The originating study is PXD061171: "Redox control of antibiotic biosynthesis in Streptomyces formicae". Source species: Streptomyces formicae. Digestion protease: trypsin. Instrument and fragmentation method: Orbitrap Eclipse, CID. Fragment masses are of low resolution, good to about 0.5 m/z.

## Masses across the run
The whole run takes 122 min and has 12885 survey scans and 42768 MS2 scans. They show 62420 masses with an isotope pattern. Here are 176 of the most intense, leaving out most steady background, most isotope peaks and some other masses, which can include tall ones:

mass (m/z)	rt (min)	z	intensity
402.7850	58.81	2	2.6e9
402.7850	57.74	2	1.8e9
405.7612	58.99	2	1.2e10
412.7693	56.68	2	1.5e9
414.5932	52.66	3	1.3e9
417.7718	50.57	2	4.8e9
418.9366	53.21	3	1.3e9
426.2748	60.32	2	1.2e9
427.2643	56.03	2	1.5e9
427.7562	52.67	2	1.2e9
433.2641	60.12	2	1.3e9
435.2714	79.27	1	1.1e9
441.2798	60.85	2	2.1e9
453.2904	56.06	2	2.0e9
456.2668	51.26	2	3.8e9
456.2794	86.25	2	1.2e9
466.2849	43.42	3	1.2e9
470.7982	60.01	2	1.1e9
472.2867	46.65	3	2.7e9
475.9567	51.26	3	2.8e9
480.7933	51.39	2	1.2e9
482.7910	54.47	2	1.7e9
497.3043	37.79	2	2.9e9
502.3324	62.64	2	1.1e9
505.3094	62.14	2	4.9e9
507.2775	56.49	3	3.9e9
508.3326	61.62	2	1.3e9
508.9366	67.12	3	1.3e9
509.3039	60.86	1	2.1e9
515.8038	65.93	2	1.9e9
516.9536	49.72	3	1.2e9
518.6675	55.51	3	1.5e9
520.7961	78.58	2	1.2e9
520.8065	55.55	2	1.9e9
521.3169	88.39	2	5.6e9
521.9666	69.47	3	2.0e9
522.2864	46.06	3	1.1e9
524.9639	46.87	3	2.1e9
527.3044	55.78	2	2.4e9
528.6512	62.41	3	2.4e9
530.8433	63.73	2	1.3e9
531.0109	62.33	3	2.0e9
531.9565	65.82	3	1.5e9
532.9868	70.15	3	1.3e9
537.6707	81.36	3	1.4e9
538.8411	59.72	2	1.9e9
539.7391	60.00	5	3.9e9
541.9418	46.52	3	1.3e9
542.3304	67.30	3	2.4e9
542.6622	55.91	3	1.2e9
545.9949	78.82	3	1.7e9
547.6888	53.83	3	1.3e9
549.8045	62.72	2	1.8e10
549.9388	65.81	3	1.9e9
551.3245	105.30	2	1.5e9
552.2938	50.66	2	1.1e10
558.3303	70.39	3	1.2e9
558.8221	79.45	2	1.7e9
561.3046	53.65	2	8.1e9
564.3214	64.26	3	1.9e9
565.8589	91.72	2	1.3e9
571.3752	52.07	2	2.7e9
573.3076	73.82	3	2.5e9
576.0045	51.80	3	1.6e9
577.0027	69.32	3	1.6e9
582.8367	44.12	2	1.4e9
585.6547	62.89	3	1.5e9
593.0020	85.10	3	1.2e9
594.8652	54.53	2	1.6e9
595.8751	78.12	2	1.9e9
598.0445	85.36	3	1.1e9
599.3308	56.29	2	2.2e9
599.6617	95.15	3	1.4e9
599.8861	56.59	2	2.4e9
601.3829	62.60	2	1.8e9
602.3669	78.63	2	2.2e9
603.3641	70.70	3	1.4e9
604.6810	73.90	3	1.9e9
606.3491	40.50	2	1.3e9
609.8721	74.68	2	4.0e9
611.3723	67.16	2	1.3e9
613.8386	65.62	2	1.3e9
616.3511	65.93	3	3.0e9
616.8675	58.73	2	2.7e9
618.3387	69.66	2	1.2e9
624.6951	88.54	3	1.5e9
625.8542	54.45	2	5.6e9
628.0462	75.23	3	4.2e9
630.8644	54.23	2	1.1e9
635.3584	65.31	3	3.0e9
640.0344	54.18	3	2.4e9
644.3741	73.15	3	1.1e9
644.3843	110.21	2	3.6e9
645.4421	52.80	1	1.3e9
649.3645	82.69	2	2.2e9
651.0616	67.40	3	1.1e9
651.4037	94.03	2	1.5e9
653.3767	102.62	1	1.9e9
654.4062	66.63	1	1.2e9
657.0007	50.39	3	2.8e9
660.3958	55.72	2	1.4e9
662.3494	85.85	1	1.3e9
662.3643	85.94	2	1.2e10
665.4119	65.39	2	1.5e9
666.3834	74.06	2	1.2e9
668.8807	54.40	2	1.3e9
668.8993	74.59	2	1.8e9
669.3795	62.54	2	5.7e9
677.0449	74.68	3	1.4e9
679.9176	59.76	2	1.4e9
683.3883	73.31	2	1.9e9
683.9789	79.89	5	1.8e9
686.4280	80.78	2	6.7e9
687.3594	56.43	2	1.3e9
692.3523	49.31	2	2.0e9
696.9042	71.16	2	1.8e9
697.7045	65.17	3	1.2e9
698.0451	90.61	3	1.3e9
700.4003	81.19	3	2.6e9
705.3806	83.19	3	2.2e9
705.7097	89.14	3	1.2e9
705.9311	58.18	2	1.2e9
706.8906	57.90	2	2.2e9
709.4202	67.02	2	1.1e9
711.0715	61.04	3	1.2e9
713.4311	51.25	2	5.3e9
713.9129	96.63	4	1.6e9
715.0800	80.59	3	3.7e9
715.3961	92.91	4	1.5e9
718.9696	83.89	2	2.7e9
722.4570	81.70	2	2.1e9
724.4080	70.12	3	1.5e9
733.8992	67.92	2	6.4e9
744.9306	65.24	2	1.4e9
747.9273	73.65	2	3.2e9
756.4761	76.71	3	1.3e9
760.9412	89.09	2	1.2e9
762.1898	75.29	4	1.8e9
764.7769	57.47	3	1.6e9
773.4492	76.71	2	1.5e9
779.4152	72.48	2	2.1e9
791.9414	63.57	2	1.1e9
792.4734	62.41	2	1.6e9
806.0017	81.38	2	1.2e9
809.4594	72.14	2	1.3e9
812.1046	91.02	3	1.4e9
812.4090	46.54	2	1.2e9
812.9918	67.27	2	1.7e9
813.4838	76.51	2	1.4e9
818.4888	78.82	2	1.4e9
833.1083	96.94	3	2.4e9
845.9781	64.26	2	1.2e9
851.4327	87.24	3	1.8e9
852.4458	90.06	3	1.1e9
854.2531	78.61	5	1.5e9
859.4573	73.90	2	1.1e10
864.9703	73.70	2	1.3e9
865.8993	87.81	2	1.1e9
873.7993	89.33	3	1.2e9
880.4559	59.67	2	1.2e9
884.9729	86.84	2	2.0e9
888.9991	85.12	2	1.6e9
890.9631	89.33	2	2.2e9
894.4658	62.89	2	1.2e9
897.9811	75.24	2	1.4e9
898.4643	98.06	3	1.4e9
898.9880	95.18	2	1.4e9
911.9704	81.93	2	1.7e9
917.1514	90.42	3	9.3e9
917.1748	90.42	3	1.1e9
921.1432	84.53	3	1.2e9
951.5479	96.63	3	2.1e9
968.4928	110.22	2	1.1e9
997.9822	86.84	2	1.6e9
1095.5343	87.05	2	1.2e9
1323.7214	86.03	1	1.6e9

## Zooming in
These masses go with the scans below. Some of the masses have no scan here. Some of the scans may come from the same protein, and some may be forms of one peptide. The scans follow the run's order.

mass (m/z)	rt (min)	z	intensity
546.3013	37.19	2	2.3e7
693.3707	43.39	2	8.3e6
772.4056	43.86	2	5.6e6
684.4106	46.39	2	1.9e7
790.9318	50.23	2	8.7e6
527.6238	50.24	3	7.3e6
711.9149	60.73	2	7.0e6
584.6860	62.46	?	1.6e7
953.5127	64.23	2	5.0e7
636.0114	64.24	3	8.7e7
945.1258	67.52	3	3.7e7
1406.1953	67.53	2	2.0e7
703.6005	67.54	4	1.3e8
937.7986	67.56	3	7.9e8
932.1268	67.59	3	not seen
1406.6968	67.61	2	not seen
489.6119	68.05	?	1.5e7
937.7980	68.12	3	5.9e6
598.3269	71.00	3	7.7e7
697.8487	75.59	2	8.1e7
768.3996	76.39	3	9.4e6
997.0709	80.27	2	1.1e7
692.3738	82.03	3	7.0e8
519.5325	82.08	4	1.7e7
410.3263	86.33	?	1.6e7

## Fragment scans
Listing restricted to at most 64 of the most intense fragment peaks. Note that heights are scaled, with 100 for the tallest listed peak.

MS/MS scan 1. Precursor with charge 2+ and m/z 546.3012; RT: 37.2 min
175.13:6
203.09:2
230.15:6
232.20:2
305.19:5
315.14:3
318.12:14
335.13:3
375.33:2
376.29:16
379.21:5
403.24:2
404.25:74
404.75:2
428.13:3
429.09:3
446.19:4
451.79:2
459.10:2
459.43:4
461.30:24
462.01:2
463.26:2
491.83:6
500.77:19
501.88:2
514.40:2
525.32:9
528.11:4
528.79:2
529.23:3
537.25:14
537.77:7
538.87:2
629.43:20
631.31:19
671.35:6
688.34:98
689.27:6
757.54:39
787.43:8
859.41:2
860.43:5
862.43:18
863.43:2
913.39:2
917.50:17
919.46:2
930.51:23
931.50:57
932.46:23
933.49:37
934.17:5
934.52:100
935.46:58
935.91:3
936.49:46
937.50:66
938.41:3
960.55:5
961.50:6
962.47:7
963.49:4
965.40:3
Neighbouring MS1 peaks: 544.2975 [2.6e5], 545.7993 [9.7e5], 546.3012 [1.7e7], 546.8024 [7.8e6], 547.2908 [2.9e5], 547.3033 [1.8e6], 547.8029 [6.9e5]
Peaks accounted for:
175.13  y1
335.13  y2
463.26  y3
631.31  y5
688.34  y6
404.25  b1
461.30  b2
629.43  b4
757.54  b5
917.50  b6
318.12  y2-NH3
446.19  y3-NH3
671.35  y6-NH3
376.29  a1
537.25  precursor-H2O^2+
689.27  y6 isotope
Candidates, best first:
#1 (+304.21)-VGPAQC(+57.02)R [98%]
Protein: Secreted tripeptidyl aminopeptidase (KY5_2903c, A0A291Q868)

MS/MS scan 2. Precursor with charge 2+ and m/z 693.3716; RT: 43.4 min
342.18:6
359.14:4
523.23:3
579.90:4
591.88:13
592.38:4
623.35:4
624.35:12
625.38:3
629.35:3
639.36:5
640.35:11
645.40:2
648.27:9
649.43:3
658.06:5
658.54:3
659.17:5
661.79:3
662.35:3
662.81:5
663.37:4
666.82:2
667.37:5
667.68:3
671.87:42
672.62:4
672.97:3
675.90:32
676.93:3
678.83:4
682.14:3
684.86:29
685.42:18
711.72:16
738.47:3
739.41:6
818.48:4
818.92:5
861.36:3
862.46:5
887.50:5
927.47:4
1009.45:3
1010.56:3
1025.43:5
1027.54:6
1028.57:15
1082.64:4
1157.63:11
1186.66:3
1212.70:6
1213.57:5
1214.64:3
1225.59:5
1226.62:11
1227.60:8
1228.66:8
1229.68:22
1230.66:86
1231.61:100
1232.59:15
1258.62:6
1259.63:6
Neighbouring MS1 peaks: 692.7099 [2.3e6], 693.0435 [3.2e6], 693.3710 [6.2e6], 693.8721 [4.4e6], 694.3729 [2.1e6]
Peaks accounted for:
359.14  y3
648.27  y6
861.36  y8
639.36  b3
738.47  b4
1027.54  b7
342.18  y3-NH3
1009.45  b7-H2O
1010.56  b7-NH3
649.43  y6 isotope
Candidates, best first:
#1 (+304.21)-GYNVSTTPSR [45%]
Protein: Secreted tripeptidyl aminopeptidase (KY5_2903c, A0A291Q868), if the peptide is right

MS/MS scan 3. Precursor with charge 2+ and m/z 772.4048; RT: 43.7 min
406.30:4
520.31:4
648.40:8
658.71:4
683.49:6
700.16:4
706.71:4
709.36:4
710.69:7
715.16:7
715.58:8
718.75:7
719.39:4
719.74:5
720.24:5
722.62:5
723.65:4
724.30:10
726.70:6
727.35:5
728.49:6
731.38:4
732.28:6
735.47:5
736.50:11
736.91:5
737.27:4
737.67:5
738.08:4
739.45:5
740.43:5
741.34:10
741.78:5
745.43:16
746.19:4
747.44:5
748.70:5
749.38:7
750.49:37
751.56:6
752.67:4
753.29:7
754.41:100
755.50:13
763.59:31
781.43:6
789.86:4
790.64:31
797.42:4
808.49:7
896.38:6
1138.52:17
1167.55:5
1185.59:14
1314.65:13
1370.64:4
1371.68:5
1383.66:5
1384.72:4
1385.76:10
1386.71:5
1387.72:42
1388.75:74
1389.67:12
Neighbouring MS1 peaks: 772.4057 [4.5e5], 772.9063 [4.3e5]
Peaks accounted for:
648.40  y6
747.44  y7
1138.52  y11
406.30  b1
520.31  b3
683.49  b4
797.42  b5
896.38  b6
1185.59  b9
1167.55  b9-H2O
763.59  precursor-H2O^2+
Candidates, best first:
#1 (+304.21)-TGGYNVSTTPSR [80%]
Protein: Secreted tripeptidyl aminopeptidase (KY5_2903c, A0A291Q868), if the peptide is right

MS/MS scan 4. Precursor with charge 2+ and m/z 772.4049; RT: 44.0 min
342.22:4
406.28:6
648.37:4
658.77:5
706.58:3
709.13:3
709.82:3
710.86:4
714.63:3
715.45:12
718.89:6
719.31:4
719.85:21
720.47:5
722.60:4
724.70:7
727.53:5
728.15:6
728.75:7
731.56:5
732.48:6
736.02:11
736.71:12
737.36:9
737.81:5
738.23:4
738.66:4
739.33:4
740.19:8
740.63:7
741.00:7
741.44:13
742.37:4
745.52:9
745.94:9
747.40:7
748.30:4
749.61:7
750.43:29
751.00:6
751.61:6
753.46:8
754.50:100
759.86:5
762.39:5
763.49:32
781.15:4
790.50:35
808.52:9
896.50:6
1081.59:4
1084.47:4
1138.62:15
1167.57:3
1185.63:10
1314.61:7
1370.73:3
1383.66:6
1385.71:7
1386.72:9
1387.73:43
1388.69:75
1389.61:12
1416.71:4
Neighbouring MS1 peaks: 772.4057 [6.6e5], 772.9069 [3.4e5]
Peaks accounted for:
648.37  y6
747.40  y7
1081.59  y10
1138.62  y11
406.28  b1
896.50  b6
1084.47  b8
1185.63  b9
342.22  y3-NH3
1167.57  b9-H2O
763.49  precursor-H2O^2+
Candidates, best first:
#1 (+304.21)-TGGYNVSTTPSR [80%]
Protein: Secreted tripeptidyl aminopeptidase (KY5_2903c, A0A291Q868), if the peptide is right

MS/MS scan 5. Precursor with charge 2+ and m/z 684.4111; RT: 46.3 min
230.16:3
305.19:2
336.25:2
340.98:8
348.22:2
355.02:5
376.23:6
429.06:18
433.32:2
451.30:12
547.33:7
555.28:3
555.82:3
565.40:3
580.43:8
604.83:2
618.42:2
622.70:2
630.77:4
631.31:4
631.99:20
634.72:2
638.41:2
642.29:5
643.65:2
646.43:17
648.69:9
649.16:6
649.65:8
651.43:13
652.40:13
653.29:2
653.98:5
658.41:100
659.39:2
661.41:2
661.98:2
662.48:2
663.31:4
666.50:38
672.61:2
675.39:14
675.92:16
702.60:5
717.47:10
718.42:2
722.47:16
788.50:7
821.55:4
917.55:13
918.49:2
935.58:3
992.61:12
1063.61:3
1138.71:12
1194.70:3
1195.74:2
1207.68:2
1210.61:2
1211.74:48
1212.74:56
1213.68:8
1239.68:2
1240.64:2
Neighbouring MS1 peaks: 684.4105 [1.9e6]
Peaks accounted for:
451.30  y1
580.43  y2
651.43  y3
722.47  y4
821.55  y5
935.58  y6
992.61  y7
376.23  b1
547.33  b3
646.43  b4
717.47  b5
788.50  b6
917.55  b7
618.42  a4
675.39  precursor-H2O^2+
718.42  b5 isotope
Candidates, best first:
#1 (+304.21)-AGNVAAEK(+304.21) [99%]
Protein: Glycosyl hydrolase (KY5_7052c, A0A291QJS6)

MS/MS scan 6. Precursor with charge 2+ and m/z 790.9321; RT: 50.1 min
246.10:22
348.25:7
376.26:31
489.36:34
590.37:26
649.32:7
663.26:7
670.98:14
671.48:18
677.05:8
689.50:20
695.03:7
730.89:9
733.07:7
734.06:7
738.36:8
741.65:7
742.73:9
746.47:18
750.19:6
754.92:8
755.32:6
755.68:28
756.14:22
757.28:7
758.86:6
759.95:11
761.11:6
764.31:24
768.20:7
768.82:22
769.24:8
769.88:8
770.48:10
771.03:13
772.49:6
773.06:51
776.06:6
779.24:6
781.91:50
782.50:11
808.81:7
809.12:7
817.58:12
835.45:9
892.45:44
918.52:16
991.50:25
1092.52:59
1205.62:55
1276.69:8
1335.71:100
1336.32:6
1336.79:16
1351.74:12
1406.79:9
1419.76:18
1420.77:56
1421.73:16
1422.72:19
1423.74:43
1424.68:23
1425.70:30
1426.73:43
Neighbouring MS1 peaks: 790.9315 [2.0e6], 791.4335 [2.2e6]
Peaks accounted for:
246.10  y2
663.26  y6
764.31  y7
835.45  y8
892.45  y9
991.50  y10
1092.52  y11
1205.62  y12
376.26  b1
489.36  b2
590.37  b3
689.50  b4
746.47  b5
817.58  b6
918.52  b7
1335.71  b11
1406.79  b12
671.48  b4-H2O
348.25  a1
781.91  precursor-H2O^2+
Candidates, best first:
#1 (+304.21)-AITVGATSNTDAR [99%]
Protein: Alkaline serine exoprotease A (KY5_1576, A0A291Q560)

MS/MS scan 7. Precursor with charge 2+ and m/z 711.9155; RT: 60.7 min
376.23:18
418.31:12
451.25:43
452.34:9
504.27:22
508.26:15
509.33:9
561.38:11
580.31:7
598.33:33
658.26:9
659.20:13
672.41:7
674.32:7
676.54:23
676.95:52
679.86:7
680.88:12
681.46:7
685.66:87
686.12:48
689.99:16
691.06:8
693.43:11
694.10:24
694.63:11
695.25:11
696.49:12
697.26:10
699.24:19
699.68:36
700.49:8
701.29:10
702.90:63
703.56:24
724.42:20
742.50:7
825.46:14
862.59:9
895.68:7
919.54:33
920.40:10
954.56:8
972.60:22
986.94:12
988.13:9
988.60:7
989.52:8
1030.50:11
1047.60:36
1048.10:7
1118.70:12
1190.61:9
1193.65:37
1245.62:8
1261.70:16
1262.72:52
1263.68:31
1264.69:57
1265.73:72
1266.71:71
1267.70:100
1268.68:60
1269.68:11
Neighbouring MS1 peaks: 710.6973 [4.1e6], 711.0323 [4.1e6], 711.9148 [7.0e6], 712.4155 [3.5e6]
Peaks accounted for:
451.25  y1
598.33  y2
862.59  y4
919.54  y5
1047.60  y6
376.23  b1
504.27  b2
561.38  b3
724.42  b4
825.46  b5
972.60  b6
580.31  y2-H2O
681.46  y3-H2O
954.56  b6-H2O
702.90  precursor-H2O^2+
452.34  y1 isotope
920.40  y5 isotope
Candidates, best first:
#1 (+304.21)-AQGYTFK(+304.21) [99%]
Protein: Secreted tripeptidyl aminopeptidase (KY5_2903c, A0A291Q868)

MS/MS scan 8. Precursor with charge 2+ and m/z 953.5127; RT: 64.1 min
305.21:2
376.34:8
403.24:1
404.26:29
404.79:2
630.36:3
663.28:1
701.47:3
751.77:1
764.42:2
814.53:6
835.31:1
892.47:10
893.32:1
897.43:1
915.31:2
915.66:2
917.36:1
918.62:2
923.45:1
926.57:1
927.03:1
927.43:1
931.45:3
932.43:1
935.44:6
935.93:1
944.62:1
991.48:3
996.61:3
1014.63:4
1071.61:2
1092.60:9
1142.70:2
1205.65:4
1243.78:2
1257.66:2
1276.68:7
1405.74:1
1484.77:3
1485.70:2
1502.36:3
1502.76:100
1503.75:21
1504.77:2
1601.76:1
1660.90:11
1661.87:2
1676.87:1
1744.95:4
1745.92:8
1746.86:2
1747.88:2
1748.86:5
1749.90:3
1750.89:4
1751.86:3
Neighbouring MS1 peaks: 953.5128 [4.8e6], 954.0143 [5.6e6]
Compared with scan 6, this peptide measures about 325.16 Da heavier. The peaks in common include scan 6's y6, y7, y9, y10, y11 and y12. Shifted by that mass: scan 6's b1 to 701.47 (b4 here), b2 to 814.53 (b5 here), b4 to 1014.63 (b7 here), b6 to 1142.70 (b9 here), b7 to 1243.78 (b10 here).
Peaks accounted for:
663.28  y6
764.42  y7
892.47  y9
991.48  y10
1092.60  y11
1205.65  y12
1276.68  y13
1502.76  y15
404.26  b1
630.36  b3
701.47  b4
814.53  b5
1014.63  b7
1142.70  b9
1243.78  b10
1660.90  b14
1484.77  y15-H2O
996.61  b7-H2O
376.34  a1
893.32  y9 isotope
1503.75  y15 isotope
1661.87  b14 isotope
Candidates, best first:
#1 (+304.21)-VPEAITVGATSNTDAR [99%]
Protein: Alkaline serine exoprotease A (KY5_1576, A0A291Q560)

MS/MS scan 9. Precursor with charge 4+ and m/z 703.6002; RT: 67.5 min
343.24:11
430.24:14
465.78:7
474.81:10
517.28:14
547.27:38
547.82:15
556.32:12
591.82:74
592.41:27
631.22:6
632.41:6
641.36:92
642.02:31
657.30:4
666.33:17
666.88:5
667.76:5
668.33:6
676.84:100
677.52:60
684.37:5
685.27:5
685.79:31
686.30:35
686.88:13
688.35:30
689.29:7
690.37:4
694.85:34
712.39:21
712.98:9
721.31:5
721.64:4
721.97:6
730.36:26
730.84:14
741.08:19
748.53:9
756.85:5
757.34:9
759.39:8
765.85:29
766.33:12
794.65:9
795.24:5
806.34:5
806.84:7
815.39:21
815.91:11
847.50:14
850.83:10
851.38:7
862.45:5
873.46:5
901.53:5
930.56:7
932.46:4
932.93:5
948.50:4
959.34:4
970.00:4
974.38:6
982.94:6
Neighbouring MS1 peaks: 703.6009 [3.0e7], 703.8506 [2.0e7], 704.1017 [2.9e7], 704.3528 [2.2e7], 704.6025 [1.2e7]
Peaks accounted for:
343.24  y3
430.24  y4
517.28  y5
631.22  y6
688.35  y7
759.39  y8
873.46  y9
974.38  y10
666.33  y13^2+
694.85  y14^2+
765.85  y16^2+
815.39  y17^2+
850.83  y18^2+
932.46  y19^2+
982.94  y20^2+
748.53  b5
847.50  b6
948.50  b7
741.08  b13^2+
862.45  b15^2+
970.00  b17^2+
930.56  b7-H2O
730.36  y15^2+ or b5-H2O
689.29  y7 isotope
Candidates, best first:
#1 (+304.21)-SIADGVTYAVAAGNENTNAGNSSPAR [99%]
Protein: Alkaline serine exoprotease A (KY5_1576, A0A291Q560)

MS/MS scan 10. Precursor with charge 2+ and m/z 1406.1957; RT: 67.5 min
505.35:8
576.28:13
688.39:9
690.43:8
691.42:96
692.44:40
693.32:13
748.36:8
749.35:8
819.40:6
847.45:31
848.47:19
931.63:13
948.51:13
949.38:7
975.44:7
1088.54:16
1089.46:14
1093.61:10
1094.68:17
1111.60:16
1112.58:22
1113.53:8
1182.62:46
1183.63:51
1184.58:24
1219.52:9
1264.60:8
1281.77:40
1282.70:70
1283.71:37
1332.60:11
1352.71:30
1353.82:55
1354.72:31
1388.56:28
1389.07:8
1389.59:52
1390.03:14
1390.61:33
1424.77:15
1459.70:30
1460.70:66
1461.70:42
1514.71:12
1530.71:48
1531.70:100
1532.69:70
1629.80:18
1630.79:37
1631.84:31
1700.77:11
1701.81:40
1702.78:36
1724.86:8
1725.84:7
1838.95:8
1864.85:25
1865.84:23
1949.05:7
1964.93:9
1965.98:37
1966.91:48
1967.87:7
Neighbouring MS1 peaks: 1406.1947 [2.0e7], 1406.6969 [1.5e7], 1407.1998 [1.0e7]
Same neutral mass as scan 9, at another charge and at about the same time. The peaks in common include scan 9's b5, b6, b7 and y7.
Peaks accounted for:
688.39  y7
1088.54  y11
1388.56  y14
1459.70  y15
1530.71  y16
1629.80  y17
1700.77  y18
1964.93  y20
505.35  b2
576.28  b3
691.42  b4
748.36  b5
847.45  b6
948.51  b7
1111.60  b8
1182.62  b9
1281.77  b10
1352.71  b11
1093.61  b8-H2O
1264.60  b10-NH3
819.40  a6
692.44  b4 isotope
848.47  b6 isotope
949.38  b7 isotope
Candidates, best first:
#1 (+304.21)-SIADGVTYAVAAGNENTNAGNSSPAR [99%]
Protein: Alkaline serine exoprotease A (KY5_1576, A0A291Q560)

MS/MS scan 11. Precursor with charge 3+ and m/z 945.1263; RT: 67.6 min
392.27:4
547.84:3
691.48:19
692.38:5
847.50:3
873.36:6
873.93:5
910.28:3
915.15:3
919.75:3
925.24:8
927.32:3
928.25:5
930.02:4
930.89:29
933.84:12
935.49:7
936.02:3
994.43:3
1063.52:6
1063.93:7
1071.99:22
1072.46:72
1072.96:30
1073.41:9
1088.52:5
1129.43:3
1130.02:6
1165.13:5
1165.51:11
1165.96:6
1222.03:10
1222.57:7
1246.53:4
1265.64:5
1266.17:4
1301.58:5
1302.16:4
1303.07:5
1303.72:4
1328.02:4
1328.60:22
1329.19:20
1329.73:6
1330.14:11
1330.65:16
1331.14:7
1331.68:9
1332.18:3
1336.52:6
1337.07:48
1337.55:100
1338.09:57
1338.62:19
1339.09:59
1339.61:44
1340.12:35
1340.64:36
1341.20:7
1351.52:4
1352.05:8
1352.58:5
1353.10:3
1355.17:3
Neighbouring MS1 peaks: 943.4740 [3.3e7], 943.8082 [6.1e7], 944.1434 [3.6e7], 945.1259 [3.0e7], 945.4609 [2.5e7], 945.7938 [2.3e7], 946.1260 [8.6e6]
Peaks accounted for:
1088.52  y11
1072.46  y22^2+
1129.43  y23^2+
1165.51  y24^2+
1222.03  y25^2+
392.27  b1
691.48  b4
847.50  b6
930.89  b16^2+
1222.57  y12-NH3
692.38  b4 isotope
Candidates, best first:
#1 (+304.21)-SIADGVTYAVAAGNENTNAGNSSPAR with a sodium ion in place of a proton (+21.982 Da) (unlocalised) [40%]
Protein: Alkaline serine exoprotease A (KY5_1576, A0A291Q560), if the peptide is right

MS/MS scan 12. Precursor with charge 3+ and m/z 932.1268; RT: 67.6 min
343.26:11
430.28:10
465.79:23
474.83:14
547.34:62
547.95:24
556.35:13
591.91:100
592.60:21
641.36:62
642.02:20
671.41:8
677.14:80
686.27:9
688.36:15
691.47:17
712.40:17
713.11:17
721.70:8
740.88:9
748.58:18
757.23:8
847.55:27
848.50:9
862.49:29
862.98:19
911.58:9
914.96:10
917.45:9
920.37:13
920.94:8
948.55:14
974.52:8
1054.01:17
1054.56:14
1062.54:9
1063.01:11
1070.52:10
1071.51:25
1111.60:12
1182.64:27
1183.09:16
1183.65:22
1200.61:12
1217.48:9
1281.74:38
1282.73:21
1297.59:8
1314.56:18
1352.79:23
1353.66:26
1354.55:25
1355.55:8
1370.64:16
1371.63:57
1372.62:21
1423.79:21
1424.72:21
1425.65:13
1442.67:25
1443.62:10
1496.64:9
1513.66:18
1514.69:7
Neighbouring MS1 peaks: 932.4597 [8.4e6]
Peaks accounted for:
343.26  y3
430.28  y4
688.36  y7
1071.51  y11
1200.61  y12
1314.56  y13
1371.63  y14
686.27  y14^2+
1442.67  y15
1513.66  y16
757.23  y16^2+
691.47  b4
847.55  b6
948.55  b7
1111.60  b8
1182.64  b9
591.91  b9^2+
1281.74  b10
641.36  b10^2+
1352.79  b11
1423.79  b12
740.88  b13^2+
862.49  b15^2+
1054.01  b19^2+
1183.09  b22^2+
1297.59  y13-NH3
1496.64  y16-NH3
914.96  y19-H2O^2+
748.58  b5 or y16-H2O^2+
848.50  b6 isotope
1282.73  b10 isotope
1372.62  y14 isotope
1443.62  y15 isotope
1514.69  y16 isotope
Candidates, best first:
#1 (+304.21)-SIADGVTYAVAAGNEN(-17.03)TNAGNSSPAR [45%]
#2 (+304.21)-SIADGVTYAVAAGNENTN(-17.03)AGNSSPAR [20%]
These differ only in where the modification sits.
Protein: Alkaline serine exoprotease A (KY5_1576, A0A291Q560), if the peptide is right

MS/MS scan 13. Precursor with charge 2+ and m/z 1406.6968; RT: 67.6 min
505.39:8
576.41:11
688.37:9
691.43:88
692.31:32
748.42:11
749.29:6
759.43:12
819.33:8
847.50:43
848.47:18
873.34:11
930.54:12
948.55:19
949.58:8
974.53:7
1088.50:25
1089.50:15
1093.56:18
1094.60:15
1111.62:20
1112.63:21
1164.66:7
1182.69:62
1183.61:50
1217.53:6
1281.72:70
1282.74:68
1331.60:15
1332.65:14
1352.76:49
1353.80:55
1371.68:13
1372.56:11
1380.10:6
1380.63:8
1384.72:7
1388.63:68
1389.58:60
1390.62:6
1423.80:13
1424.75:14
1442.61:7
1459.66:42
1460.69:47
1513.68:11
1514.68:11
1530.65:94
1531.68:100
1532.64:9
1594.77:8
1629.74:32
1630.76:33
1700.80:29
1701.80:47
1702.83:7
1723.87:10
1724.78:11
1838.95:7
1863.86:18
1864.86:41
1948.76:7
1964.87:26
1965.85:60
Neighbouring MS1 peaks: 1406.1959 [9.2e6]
Peaks accounted for:
688.37  y7
759.43  y8
873.34  y9
974.53  y10
1088.50  y11
1217.53  y12
1331.60  y13
1388.63  y14
1459.66  y15
1530.65  y16
1629.74  y17
1700.80  y18
1863.86  y19
1964.87  y20
505.39  b2
576.41  b3
691.43  b4
748.42  b5
847.50  b6
948.55  b7
1111.62  b8
1182.69  b9
1281.72  b10
1352.76  b11
1423.80  b12
1594.77  b14
1723.87  b15
1371.68  y14-NH3
1442.61  y15-NH3
1513.68  y16-NH3
930.54  b7-H2O
1093.56  b8-H2O
1164.66  b9-H2O
692.31  b4 isotope
749.29  b5 isotope
848.47  b6 isotope
949.58  b7 isotope
1089.50  y11 isotope
1094.60  b8-H2O isotope
1183.61  b9 isotope
1282.74  b10 isotope
1332.65  y13 isotope
1372.56  y14-NH3 isotope
1389.58  y14 isotope
1424.75  b12 isotope
1460.69  y15 isotope
1514.68  y16-NH3 isotope
1531.68  y16 isotope
1630.76  y17 isotope
1724.78  b15 isotope
Candidates, best first:
#1 (+304.21)-SIADGVTYAVAAGNENTNAGNSSPAR at M+1 [99%]
Protein: Alkaline serine exoprotease A (KY5_1576, A0A291Q560)

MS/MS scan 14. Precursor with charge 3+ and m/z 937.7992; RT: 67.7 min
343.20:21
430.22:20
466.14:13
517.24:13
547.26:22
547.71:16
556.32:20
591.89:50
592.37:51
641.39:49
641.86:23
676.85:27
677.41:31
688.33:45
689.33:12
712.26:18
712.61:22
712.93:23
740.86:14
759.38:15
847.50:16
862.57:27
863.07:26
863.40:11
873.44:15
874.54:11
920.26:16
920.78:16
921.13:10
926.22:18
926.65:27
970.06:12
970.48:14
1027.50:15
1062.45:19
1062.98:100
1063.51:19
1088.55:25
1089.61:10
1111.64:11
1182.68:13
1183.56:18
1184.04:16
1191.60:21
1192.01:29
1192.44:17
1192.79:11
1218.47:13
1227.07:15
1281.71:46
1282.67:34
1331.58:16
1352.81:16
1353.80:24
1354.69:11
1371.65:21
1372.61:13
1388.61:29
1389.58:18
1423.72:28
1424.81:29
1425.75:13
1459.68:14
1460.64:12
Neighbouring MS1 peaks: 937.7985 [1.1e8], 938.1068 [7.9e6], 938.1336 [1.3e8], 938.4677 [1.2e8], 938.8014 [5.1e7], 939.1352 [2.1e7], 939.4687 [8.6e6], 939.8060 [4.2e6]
Same neutral mass as scan 10, at another charge and at about the same time. The peaks in common include scan 10's b8, b9, b10, b11, y7, y11, y14 and y15.
Peaks accounted for:
343.20  y3
430.22  y4
517.24  y5
688.33  y7
759.38  y8
873.44  y9
1088.55  y11
1331.58  y13
1388.61  y14
1459.68  y15
847.50  b6
1111.64  b8
1182.68  b9
591.89  b9^2+
1281.71  b10
641.39  b10^2+
1352.81  b11
1423.72  b12
740.86  b13^2+
862.57  b15^2+
970.48  b17^2+
1027.50  b18^2+
1062.98  b19^2+
1191.60  b22^2+
689.33  y7 isotope
1089.61  y11 isotope
1282.67  b10 isotope
1389.58  y14 isotope
1424.81  b12 isotope
1460.64  y15 isotope
Candidates, best first:
#1 (+304.21)-SIADGVTYAVAAGNENTNAGNSSPAR [99%]
Protein: Alkaline serine exoprotease A (KY5_1576, A0A291Q560)

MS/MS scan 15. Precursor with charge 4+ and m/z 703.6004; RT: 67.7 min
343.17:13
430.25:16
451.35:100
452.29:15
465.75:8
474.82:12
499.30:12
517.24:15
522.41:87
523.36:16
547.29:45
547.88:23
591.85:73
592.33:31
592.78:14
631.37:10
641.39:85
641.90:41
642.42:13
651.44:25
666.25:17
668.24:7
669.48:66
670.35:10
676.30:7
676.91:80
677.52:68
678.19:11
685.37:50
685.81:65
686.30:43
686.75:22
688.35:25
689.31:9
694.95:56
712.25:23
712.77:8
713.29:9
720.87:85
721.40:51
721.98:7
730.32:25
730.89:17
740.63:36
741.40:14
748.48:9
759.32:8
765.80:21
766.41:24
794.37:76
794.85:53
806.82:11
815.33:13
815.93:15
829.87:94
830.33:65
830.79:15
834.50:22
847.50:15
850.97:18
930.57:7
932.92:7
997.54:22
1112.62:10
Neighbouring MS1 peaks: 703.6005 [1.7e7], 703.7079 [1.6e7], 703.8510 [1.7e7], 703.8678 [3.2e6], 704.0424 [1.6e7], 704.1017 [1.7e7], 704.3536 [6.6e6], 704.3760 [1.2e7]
Same precursor as scan 9 and at about the same time. Recurring here: that scan's y7, y8, y13^2+, y14^2+, y16^2+, y17^2+, y18^2+ and y19^2+.
Peaks accounted for:
343.17  y3
430.25  y4
517.24  y5
631.37  y6
688.35  y7
759.32  y8
666.25  y13^2+
694.95  y14^2+
765.80  y16^2+
815.33  y17^2+
850.97  y18^2+
932.92  y19^2+
748.48  b5
847.50  b6
499.30  y5-H2O
930.57  b7-H2O
730.32  y15^2+ or b5-H2O
689.31  y7 isotope
Candidates, best first:
#1 (+304.21)-SIADGVTYAVAAGNENTNAGNSSPAR [99%]
Protein: Alkaline serine exoprotease A (KY5_1576, A0A291Q560)

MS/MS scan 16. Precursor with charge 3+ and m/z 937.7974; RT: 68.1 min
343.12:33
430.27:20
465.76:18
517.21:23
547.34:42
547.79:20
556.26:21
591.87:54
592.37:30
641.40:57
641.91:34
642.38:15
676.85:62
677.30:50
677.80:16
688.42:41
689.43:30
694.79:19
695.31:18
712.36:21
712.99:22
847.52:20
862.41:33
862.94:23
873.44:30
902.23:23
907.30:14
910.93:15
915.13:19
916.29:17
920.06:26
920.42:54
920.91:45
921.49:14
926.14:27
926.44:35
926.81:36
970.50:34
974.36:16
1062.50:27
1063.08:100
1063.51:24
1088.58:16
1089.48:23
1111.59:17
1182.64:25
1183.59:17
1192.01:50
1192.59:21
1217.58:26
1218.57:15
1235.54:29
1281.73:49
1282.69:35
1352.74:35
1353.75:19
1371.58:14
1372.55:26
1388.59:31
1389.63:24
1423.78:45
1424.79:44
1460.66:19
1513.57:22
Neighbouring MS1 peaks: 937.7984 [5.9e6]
Same neutral mass as scan 9, at another charge. Shared peaks include that scan's b6, b15^2+, y3, y4, y5, y7, y9 and y14^2+.
Peaks accounted for:
343.12  y3
430.27  y4
517.21  y5
688.42  y7
873.44  y9
1088.58  y11
1217.58  y12
1388.59  y14
694.79  y14^2+
847.52  b6
1111.59  b8
1182.64  b9
1281.73  b10
1352.74  b11
1423.78  b12
712.36  b12^2+
862.41  b15^2+
1062.50  b19^2+
1192.01  b22^2+
1235.54  b23^2+
1371.58  y14-NH3
1183.59  b9 isotope
1218.57  y12 isotope
1282.69  b10 isotope
1353.75  b11 isotope
1389.63  y14 isotope
1424.79  b12 isotope
Candidates, best first:
#1 (+304.21)-SIADGVTYAVAAGNENTNAGNSSPAR [99%]
Protein: Alkaline serine exoprotease A (KY5_1576, A0A291Q560)

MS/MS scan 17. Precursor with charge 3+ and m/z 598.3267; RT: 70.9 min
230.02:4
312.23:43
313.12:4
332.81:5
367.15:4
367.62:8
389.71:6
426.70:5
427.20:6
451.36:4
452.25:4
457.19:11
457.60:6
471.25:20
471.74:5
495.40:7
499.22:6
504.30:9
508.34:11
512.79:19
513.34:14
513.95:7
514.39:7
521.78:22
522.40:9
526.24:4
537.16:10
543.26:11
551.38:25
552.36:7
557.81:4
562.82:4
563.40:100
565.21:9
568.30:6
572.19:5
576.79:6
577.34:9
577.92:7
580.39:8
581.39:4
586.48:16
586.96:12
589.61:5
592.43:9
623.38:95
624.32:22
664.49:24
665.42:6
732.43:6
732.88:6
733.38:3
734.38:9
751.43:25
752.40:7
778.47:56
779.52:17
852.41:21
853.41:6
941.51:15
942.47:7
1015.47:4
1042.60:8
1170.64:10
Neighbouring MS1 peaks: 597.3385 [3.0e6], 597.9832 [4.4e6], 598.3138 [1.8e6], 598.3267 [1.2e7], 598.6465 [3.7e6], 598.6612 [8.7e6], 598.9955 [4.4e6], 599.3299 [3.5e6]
Peaks accounted for:
312.23  y2
427.20  y3
526.24  y4
623.38  y5
751.43  y6
852.41  y7
426.70  y7^2+
1015.47  y8
565.21  y9^2+
551.38  b2
664.49  b3
778.47  b4
941.51  b5
471.25  b5^2+
1042.60  b6
521.78  b6^2+
1170.64  b7
734.38  y6-NH3
512.79  b6-H2O^2+
732.43  b10-H2O^2+
508.34  y8^2+ or y4-H2O
592.43  precursor-H2O^3+
552.36  b2 isotope
624.32  y5 isotope
665.42  b3 isotope
752.40  y6 isotope
779.52  b4 isotope
853.41  y7 isotope
942.47  b5 isotope
Candidates, best first:
#1 (+304.21)-FVLNYTQPVDHR [99%]
Protein: Secreted tripeptidyl aminopeptidase (KY5_2903c, A0A291Q868)

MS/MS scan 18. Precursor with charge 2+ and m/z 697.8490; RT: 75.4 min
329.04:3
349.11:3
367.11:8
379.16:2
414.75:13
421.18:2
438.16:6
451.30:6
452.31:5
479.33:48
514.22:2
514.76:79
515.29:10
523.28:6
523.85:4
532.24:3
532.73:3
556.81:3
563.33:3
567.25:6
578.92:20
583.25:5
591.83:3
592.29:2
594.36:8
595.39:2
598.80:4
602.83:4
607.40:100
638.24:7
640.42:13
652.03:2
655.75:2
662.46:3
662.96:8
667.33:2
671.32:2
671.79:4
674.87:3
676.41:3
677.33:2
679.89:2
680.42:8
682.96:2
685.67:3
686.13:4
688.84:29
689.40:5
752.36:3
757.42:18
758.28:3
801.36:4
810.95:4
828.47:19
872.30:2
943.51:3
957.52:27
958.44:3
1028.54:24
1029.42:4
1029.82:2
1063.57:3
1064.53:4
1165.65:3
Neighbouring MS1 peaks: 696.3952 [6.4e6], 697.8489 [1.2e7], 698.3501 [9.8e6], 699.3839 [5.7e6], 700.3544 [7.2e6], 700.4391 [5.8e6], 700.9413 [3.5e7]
Peaks accounted for:
367.11  y3
438.16  y4
567.25  y5
638.24  y6
801.36  y7
872.30  y8
943.51  y9
452.31  b1
523.28  b2
594.36  b3
757.42  b4
828.47  b5
957.52  b6
1028.54  b7
349.11  y3-H2O
421.18  y4-NH3
688.84  precursor-H2O^2+
595.39  b3 isotope
758.28  b4 isotope
958.44  b6 isotope
1029.42  b7 isotope
Candidates, best first:
#1 (+304.21)-FAAYAEAQGY [99%]
Protein: Secreted tripeptidyl aminopeptidase (KY5_2903c, A0A291Q868)

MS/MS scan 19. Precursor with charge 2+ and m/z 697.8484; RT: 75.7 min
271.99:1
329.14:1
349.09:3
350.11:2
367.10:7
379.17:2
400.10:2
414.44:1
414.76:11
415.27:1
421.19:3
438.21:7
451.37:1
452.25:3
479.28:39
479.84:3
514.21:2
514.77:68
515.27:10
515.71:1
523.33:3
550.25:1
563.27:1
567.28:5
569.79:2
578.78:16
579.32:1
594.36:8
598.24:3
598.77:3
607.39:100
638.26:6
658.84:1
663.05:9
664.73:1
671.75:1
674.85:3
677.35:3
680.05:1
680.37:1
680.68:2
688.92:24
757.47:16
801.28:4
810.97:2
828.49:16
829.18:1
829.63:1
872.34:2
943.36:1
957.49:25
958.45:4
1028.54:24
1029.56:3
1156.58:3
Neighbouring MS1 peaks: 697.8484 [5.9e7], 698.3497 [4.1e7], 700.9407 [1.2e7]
Same precursor as scan 18 and at about the same time. Shared peaks include that scan's b5, b6, b7, y3, y4, y5, y6 and y7.
Peaks accounted for:
367.10  y3
438.21  y4
567.28  y5
638.26  y6
801.28  y7
452.25  b1
523.33  b2
594.36  b3
757.47  b4
828.49  b5
957.49  b6
1028.54  b7
1156.58  b8
349.09  y3-H2O
421.19  y4-NH3
688.92  precursor-H2O^2+
958.45  b6 isotope
1029.56  b7 isotope
Candidates, best first:
#1 (+304.21)-FAAYAEAQGY [99%]
Protein: Secreted tripeptidyl aminopeptidase (KY5_2903c, A0A291Q868)

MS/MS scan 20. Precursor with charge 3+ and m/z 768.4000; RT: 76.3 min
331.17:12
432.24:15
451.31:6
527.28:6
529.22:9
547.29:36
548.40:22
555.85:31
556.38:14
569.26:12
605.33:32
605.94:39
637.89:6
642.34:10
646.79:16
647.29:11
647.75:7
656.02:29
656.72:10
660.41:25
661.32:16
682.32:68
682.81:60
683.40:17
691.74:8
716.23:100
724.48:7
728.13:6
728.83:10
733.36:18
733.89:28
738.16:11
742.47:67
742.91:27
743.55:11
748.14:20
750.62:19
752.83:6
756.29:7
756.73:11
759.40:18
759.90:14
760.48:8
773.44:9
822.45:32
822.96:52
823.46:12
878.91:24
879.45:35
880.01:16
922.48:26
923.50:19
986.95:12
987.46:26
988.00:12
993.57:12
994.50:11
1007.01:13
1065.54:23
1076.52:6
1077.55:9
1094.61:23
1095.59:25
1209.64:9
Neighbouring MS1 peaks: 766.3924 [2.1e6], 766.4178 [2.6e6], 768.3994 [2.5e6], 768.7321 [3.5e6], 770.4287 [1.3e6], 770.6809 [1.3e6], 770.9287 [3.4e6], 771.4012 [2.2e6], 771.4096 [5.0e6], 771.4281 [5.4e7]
Peaks accounted for:
331.17  y3
432.24  y4
547.29  y5
660.41  y6
759.40  y7
922.48  y8
993.57  y9
1094.61  y10
682.81  y14^2+
569.26  b2
527.28  b8^2+
555.85  b9^2+
1209.64  b10
605.33  b10^2+
656.02  b11^2+
691.74  b12^2+
822.45  b14^2+
879.45  b15^2+
987.46  b17^2+
529.22  y5-H2O
642.34  y6-H2O
742.47  y7-NH3
1076.52  y10-H2O
752.83  y16-H2O^2+
923.50  y8 isotope
Candidates, best first:
#1 (+304.21)-TYPDSAGGGVTAYVIDTGVR [99%]
Protein: Alkaline serine exoprotease A (KY5_1576, A0A291Q560)

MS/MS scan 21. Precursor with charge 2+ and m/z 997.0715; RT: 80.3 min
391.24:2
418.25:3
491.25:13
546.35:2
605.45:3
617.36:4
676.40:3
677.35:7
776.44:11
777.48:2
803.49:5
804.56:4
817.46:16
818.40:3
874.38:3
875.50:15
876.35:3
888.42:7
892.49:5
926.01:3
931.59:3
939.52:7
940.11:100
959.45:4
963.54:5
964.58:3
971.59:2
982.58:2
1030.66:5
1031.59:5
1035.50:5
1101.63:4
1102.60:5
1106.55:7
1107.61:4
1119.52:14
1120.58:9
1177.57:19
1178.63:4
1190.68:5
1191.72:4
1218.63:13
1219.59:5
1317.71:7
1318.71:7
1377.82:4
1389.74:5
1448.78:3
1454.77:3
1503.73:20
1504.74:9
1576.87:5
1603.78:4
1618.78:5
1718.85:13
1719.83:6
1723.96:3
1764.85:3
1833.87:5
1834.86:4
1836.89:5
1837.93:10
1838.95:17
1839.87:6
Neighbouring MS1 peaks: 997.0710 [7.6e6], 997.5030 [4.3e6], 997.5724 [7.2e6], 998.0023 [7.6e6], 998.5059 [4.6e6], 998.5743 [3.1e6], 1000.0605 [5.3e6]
Peaks accounted for:
605.45  y3
676.40  y4
892.49  y6
963.54  y7
1119.52  y9
1190.68  y10
418.25  b1
546.35  b2
617.36  b3
803.49  b4
931.59  b6
1030.66  b7
1317.71  b10
875.50  y6-NH3
1102.60  y9-NH3
876.35  y6-NH3 isotope
964.58  y7 isotope
1120.58  y9 isotope
1191.72  y10 isotope
1318.71  b10 isotope
Candidates, best first:
#1 (+304.21)-IQAWAGVASEAGK(+304.21)P [90%]
Protein: Secreted tripeptidyl aminopeptidase (KY5_2903c, A0A291Q868)

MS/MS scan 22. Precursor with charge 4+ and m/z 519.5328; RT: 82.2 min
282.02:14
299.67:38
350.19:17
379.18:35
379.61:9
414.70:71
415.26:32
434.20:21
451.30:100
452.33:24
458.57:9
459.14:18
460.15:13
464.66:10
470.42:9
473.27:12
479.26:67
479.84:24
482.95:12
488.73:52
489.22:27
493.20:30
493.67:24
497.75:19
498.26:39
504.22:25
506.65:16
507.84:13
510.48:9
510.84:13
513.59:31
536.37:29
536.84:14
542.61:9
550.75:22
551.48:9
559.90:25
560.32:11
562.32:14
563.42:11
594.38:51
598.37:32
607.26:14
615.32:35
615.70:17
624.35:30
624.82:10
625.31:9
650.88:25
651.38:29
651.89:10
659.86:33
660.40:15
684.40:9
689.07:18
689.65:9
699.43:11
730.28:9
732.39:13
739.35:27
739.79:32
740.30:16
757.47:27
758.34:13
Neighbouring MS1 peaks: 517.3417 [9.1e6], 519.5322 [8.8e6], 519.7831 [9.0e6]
Peaks accounted for:
451.30  y1
598.37  y2
299.67  y2^2+
699.43  y3
559.90  y7^2+
624.35  y8^2+
659.86  y9^2+
594.38  b3
757.47  b4
479.26  b6^2+
689.07  b10^2+
739.79  b11^2+
758.34  b4 isotope
Candidates, best first:
#1 (+304.21)-FAAYAEAQGYTFK(+304.21) [99%]
Protein: Secreted tripeptidyl aminopeptidase (KY5_2903c, A0A291Q868)

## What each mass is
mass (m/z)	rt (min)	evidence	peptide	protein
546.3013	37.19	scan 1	(+304.21)-VGPAQC(+57.02)R	Secreted tripeptidyl aminopeptidase (A0A291Q868)
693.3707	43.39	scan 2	(+304.21)-GYNVSTTPSR (only a guess)	Secreted tripeptidyl aminopeptidase (A0A291Q868), if the peptide is right
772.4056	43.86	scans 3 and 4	(+304.21)-TGGYNVSTTPSR (uncertain)	Secreted tripeptidyl aminopeptidase (A0A291Q868), if the peptide is right
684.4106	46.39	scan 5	(+304.21)-AGNVAAEK(+304.21)	Glycosyl hydrolase (A0A291QJS6)
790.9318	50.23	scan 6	(+304.21)-AITVGATSNTDAR	Alkaline serine exoprotease A (A0A291Q560)
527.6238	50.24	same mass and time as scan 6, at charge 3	(+304.21)-AITVGATSNTDAR	Alkaline serine exoprotease A (A0A291Q560)
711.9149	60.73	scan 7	(+304.21)-AQGYTFK(+304.21)	Secreted tripeptidyl aminopeptidase (A0A291Q868)
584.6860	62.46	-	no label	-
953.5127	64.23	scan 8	(+304.21)-VPEAITVGATSNTDAR	Alkaline serine exoprotease A (A0A291Q560)
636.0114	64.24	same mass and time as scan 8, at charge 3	(+304.21)-VPEAITVGATSNTDAR	Alkaline serine exoprotease A (A0A291Q560)
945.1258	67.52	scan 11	(+304.21)-SIADGVTYAVAAGNENTNAGNSSPAR with a sodium ion in place of a proton (+21.982 Da) (unlocalised) (only a guess)	Alkaline serine exoprotease A (A0A291Q560), if the peptide is right
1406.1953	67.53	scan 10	(+304.21)-SIADGVTYAVAAGNENTNAGNSSPAR	Alkaline serine exoprotease A (A0A291Q560)
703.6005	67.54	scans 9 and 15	(+304.21)-SIADGVTYAVAAGNENTNAGNSSPAR	Alkaline serine exoprotease A (A0A291Q560)
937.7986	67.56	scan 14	(+304.21)-SIADGVTYAVAAGNENTNAGNSSPAR	Alkaline serine exoprotease A (A0A291Q560)
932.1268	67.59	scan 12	(+304.21)-SIADGVTYAVAAGNEN(-17.03)TNAGNSSPAR (only a guess)	Alkaline serine exoprotease A (A0A291Q560), if the peptide is right
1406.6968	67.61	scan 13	(+304.21)-SIADGVTYAVAAGNENTNAGNSSPAR at M+1	Alkaline serine exoprotease A (A0A291Q560)
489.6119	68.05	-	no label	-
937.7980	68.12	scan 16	(+304.21)-SIADGVTYAVAAGNENTNAGNSSPAR	Alkaline serine exoprotease A (A0A291Q560)
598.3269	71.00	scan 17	(+304.21)-FVLNYTQPVDHR	Secreted tripeptidyl aminopeptidase (A0A291Q868)
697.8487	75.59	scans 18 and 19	(+304.21)-FAAYAEAQGY	Secreted tripeptidyl aminopeptidase (A0A291Q868)
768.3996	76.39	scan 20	(+304.21)-TYPDSAGGGVTAYVIDTGVR	Alkaline serine exoprotease A (A0A291Q560)
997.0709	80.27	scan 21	(+304.21)-IQAWAGVASEAGK(+304.21)P	Secreted tripeptidyl aminopeptidase (A0A291Q868)
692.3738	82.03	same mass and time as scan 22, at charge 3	(+304.21)-FAAYAEAQGYTFK(+304.21)	Secreted tripeptidyl aminopeptidase (A0A291Q868)
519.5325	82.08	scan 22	(+304.21)-FAAYAEAQGYTFK(+304.21)	Secreted tripeptidyl aminopeptidase (A0A291Q868)
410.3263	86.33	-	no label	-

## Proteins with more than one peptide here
- Scans 1, 7, 17, 18, 19, 21 and 22: 6 peptides of Secreted tripeptidyl aminopeptidase (KY5_2903c, A0A291Q868). These scans cover residues 74-85, 228-234, 255-267 and 449-462 of its 483 residues. Scans 2, 3 and 4 may belong here too.
- Scans 6, 8, 9, 10, 13, 14, 15, 16 and 20: 4 peptides of Alkaline serine exoprotease A (KY5_1576, A0A291Q560). These scans cover residues 149-168 and 273-314 of its 405 residues. Scans 11 and 12 may belong here too.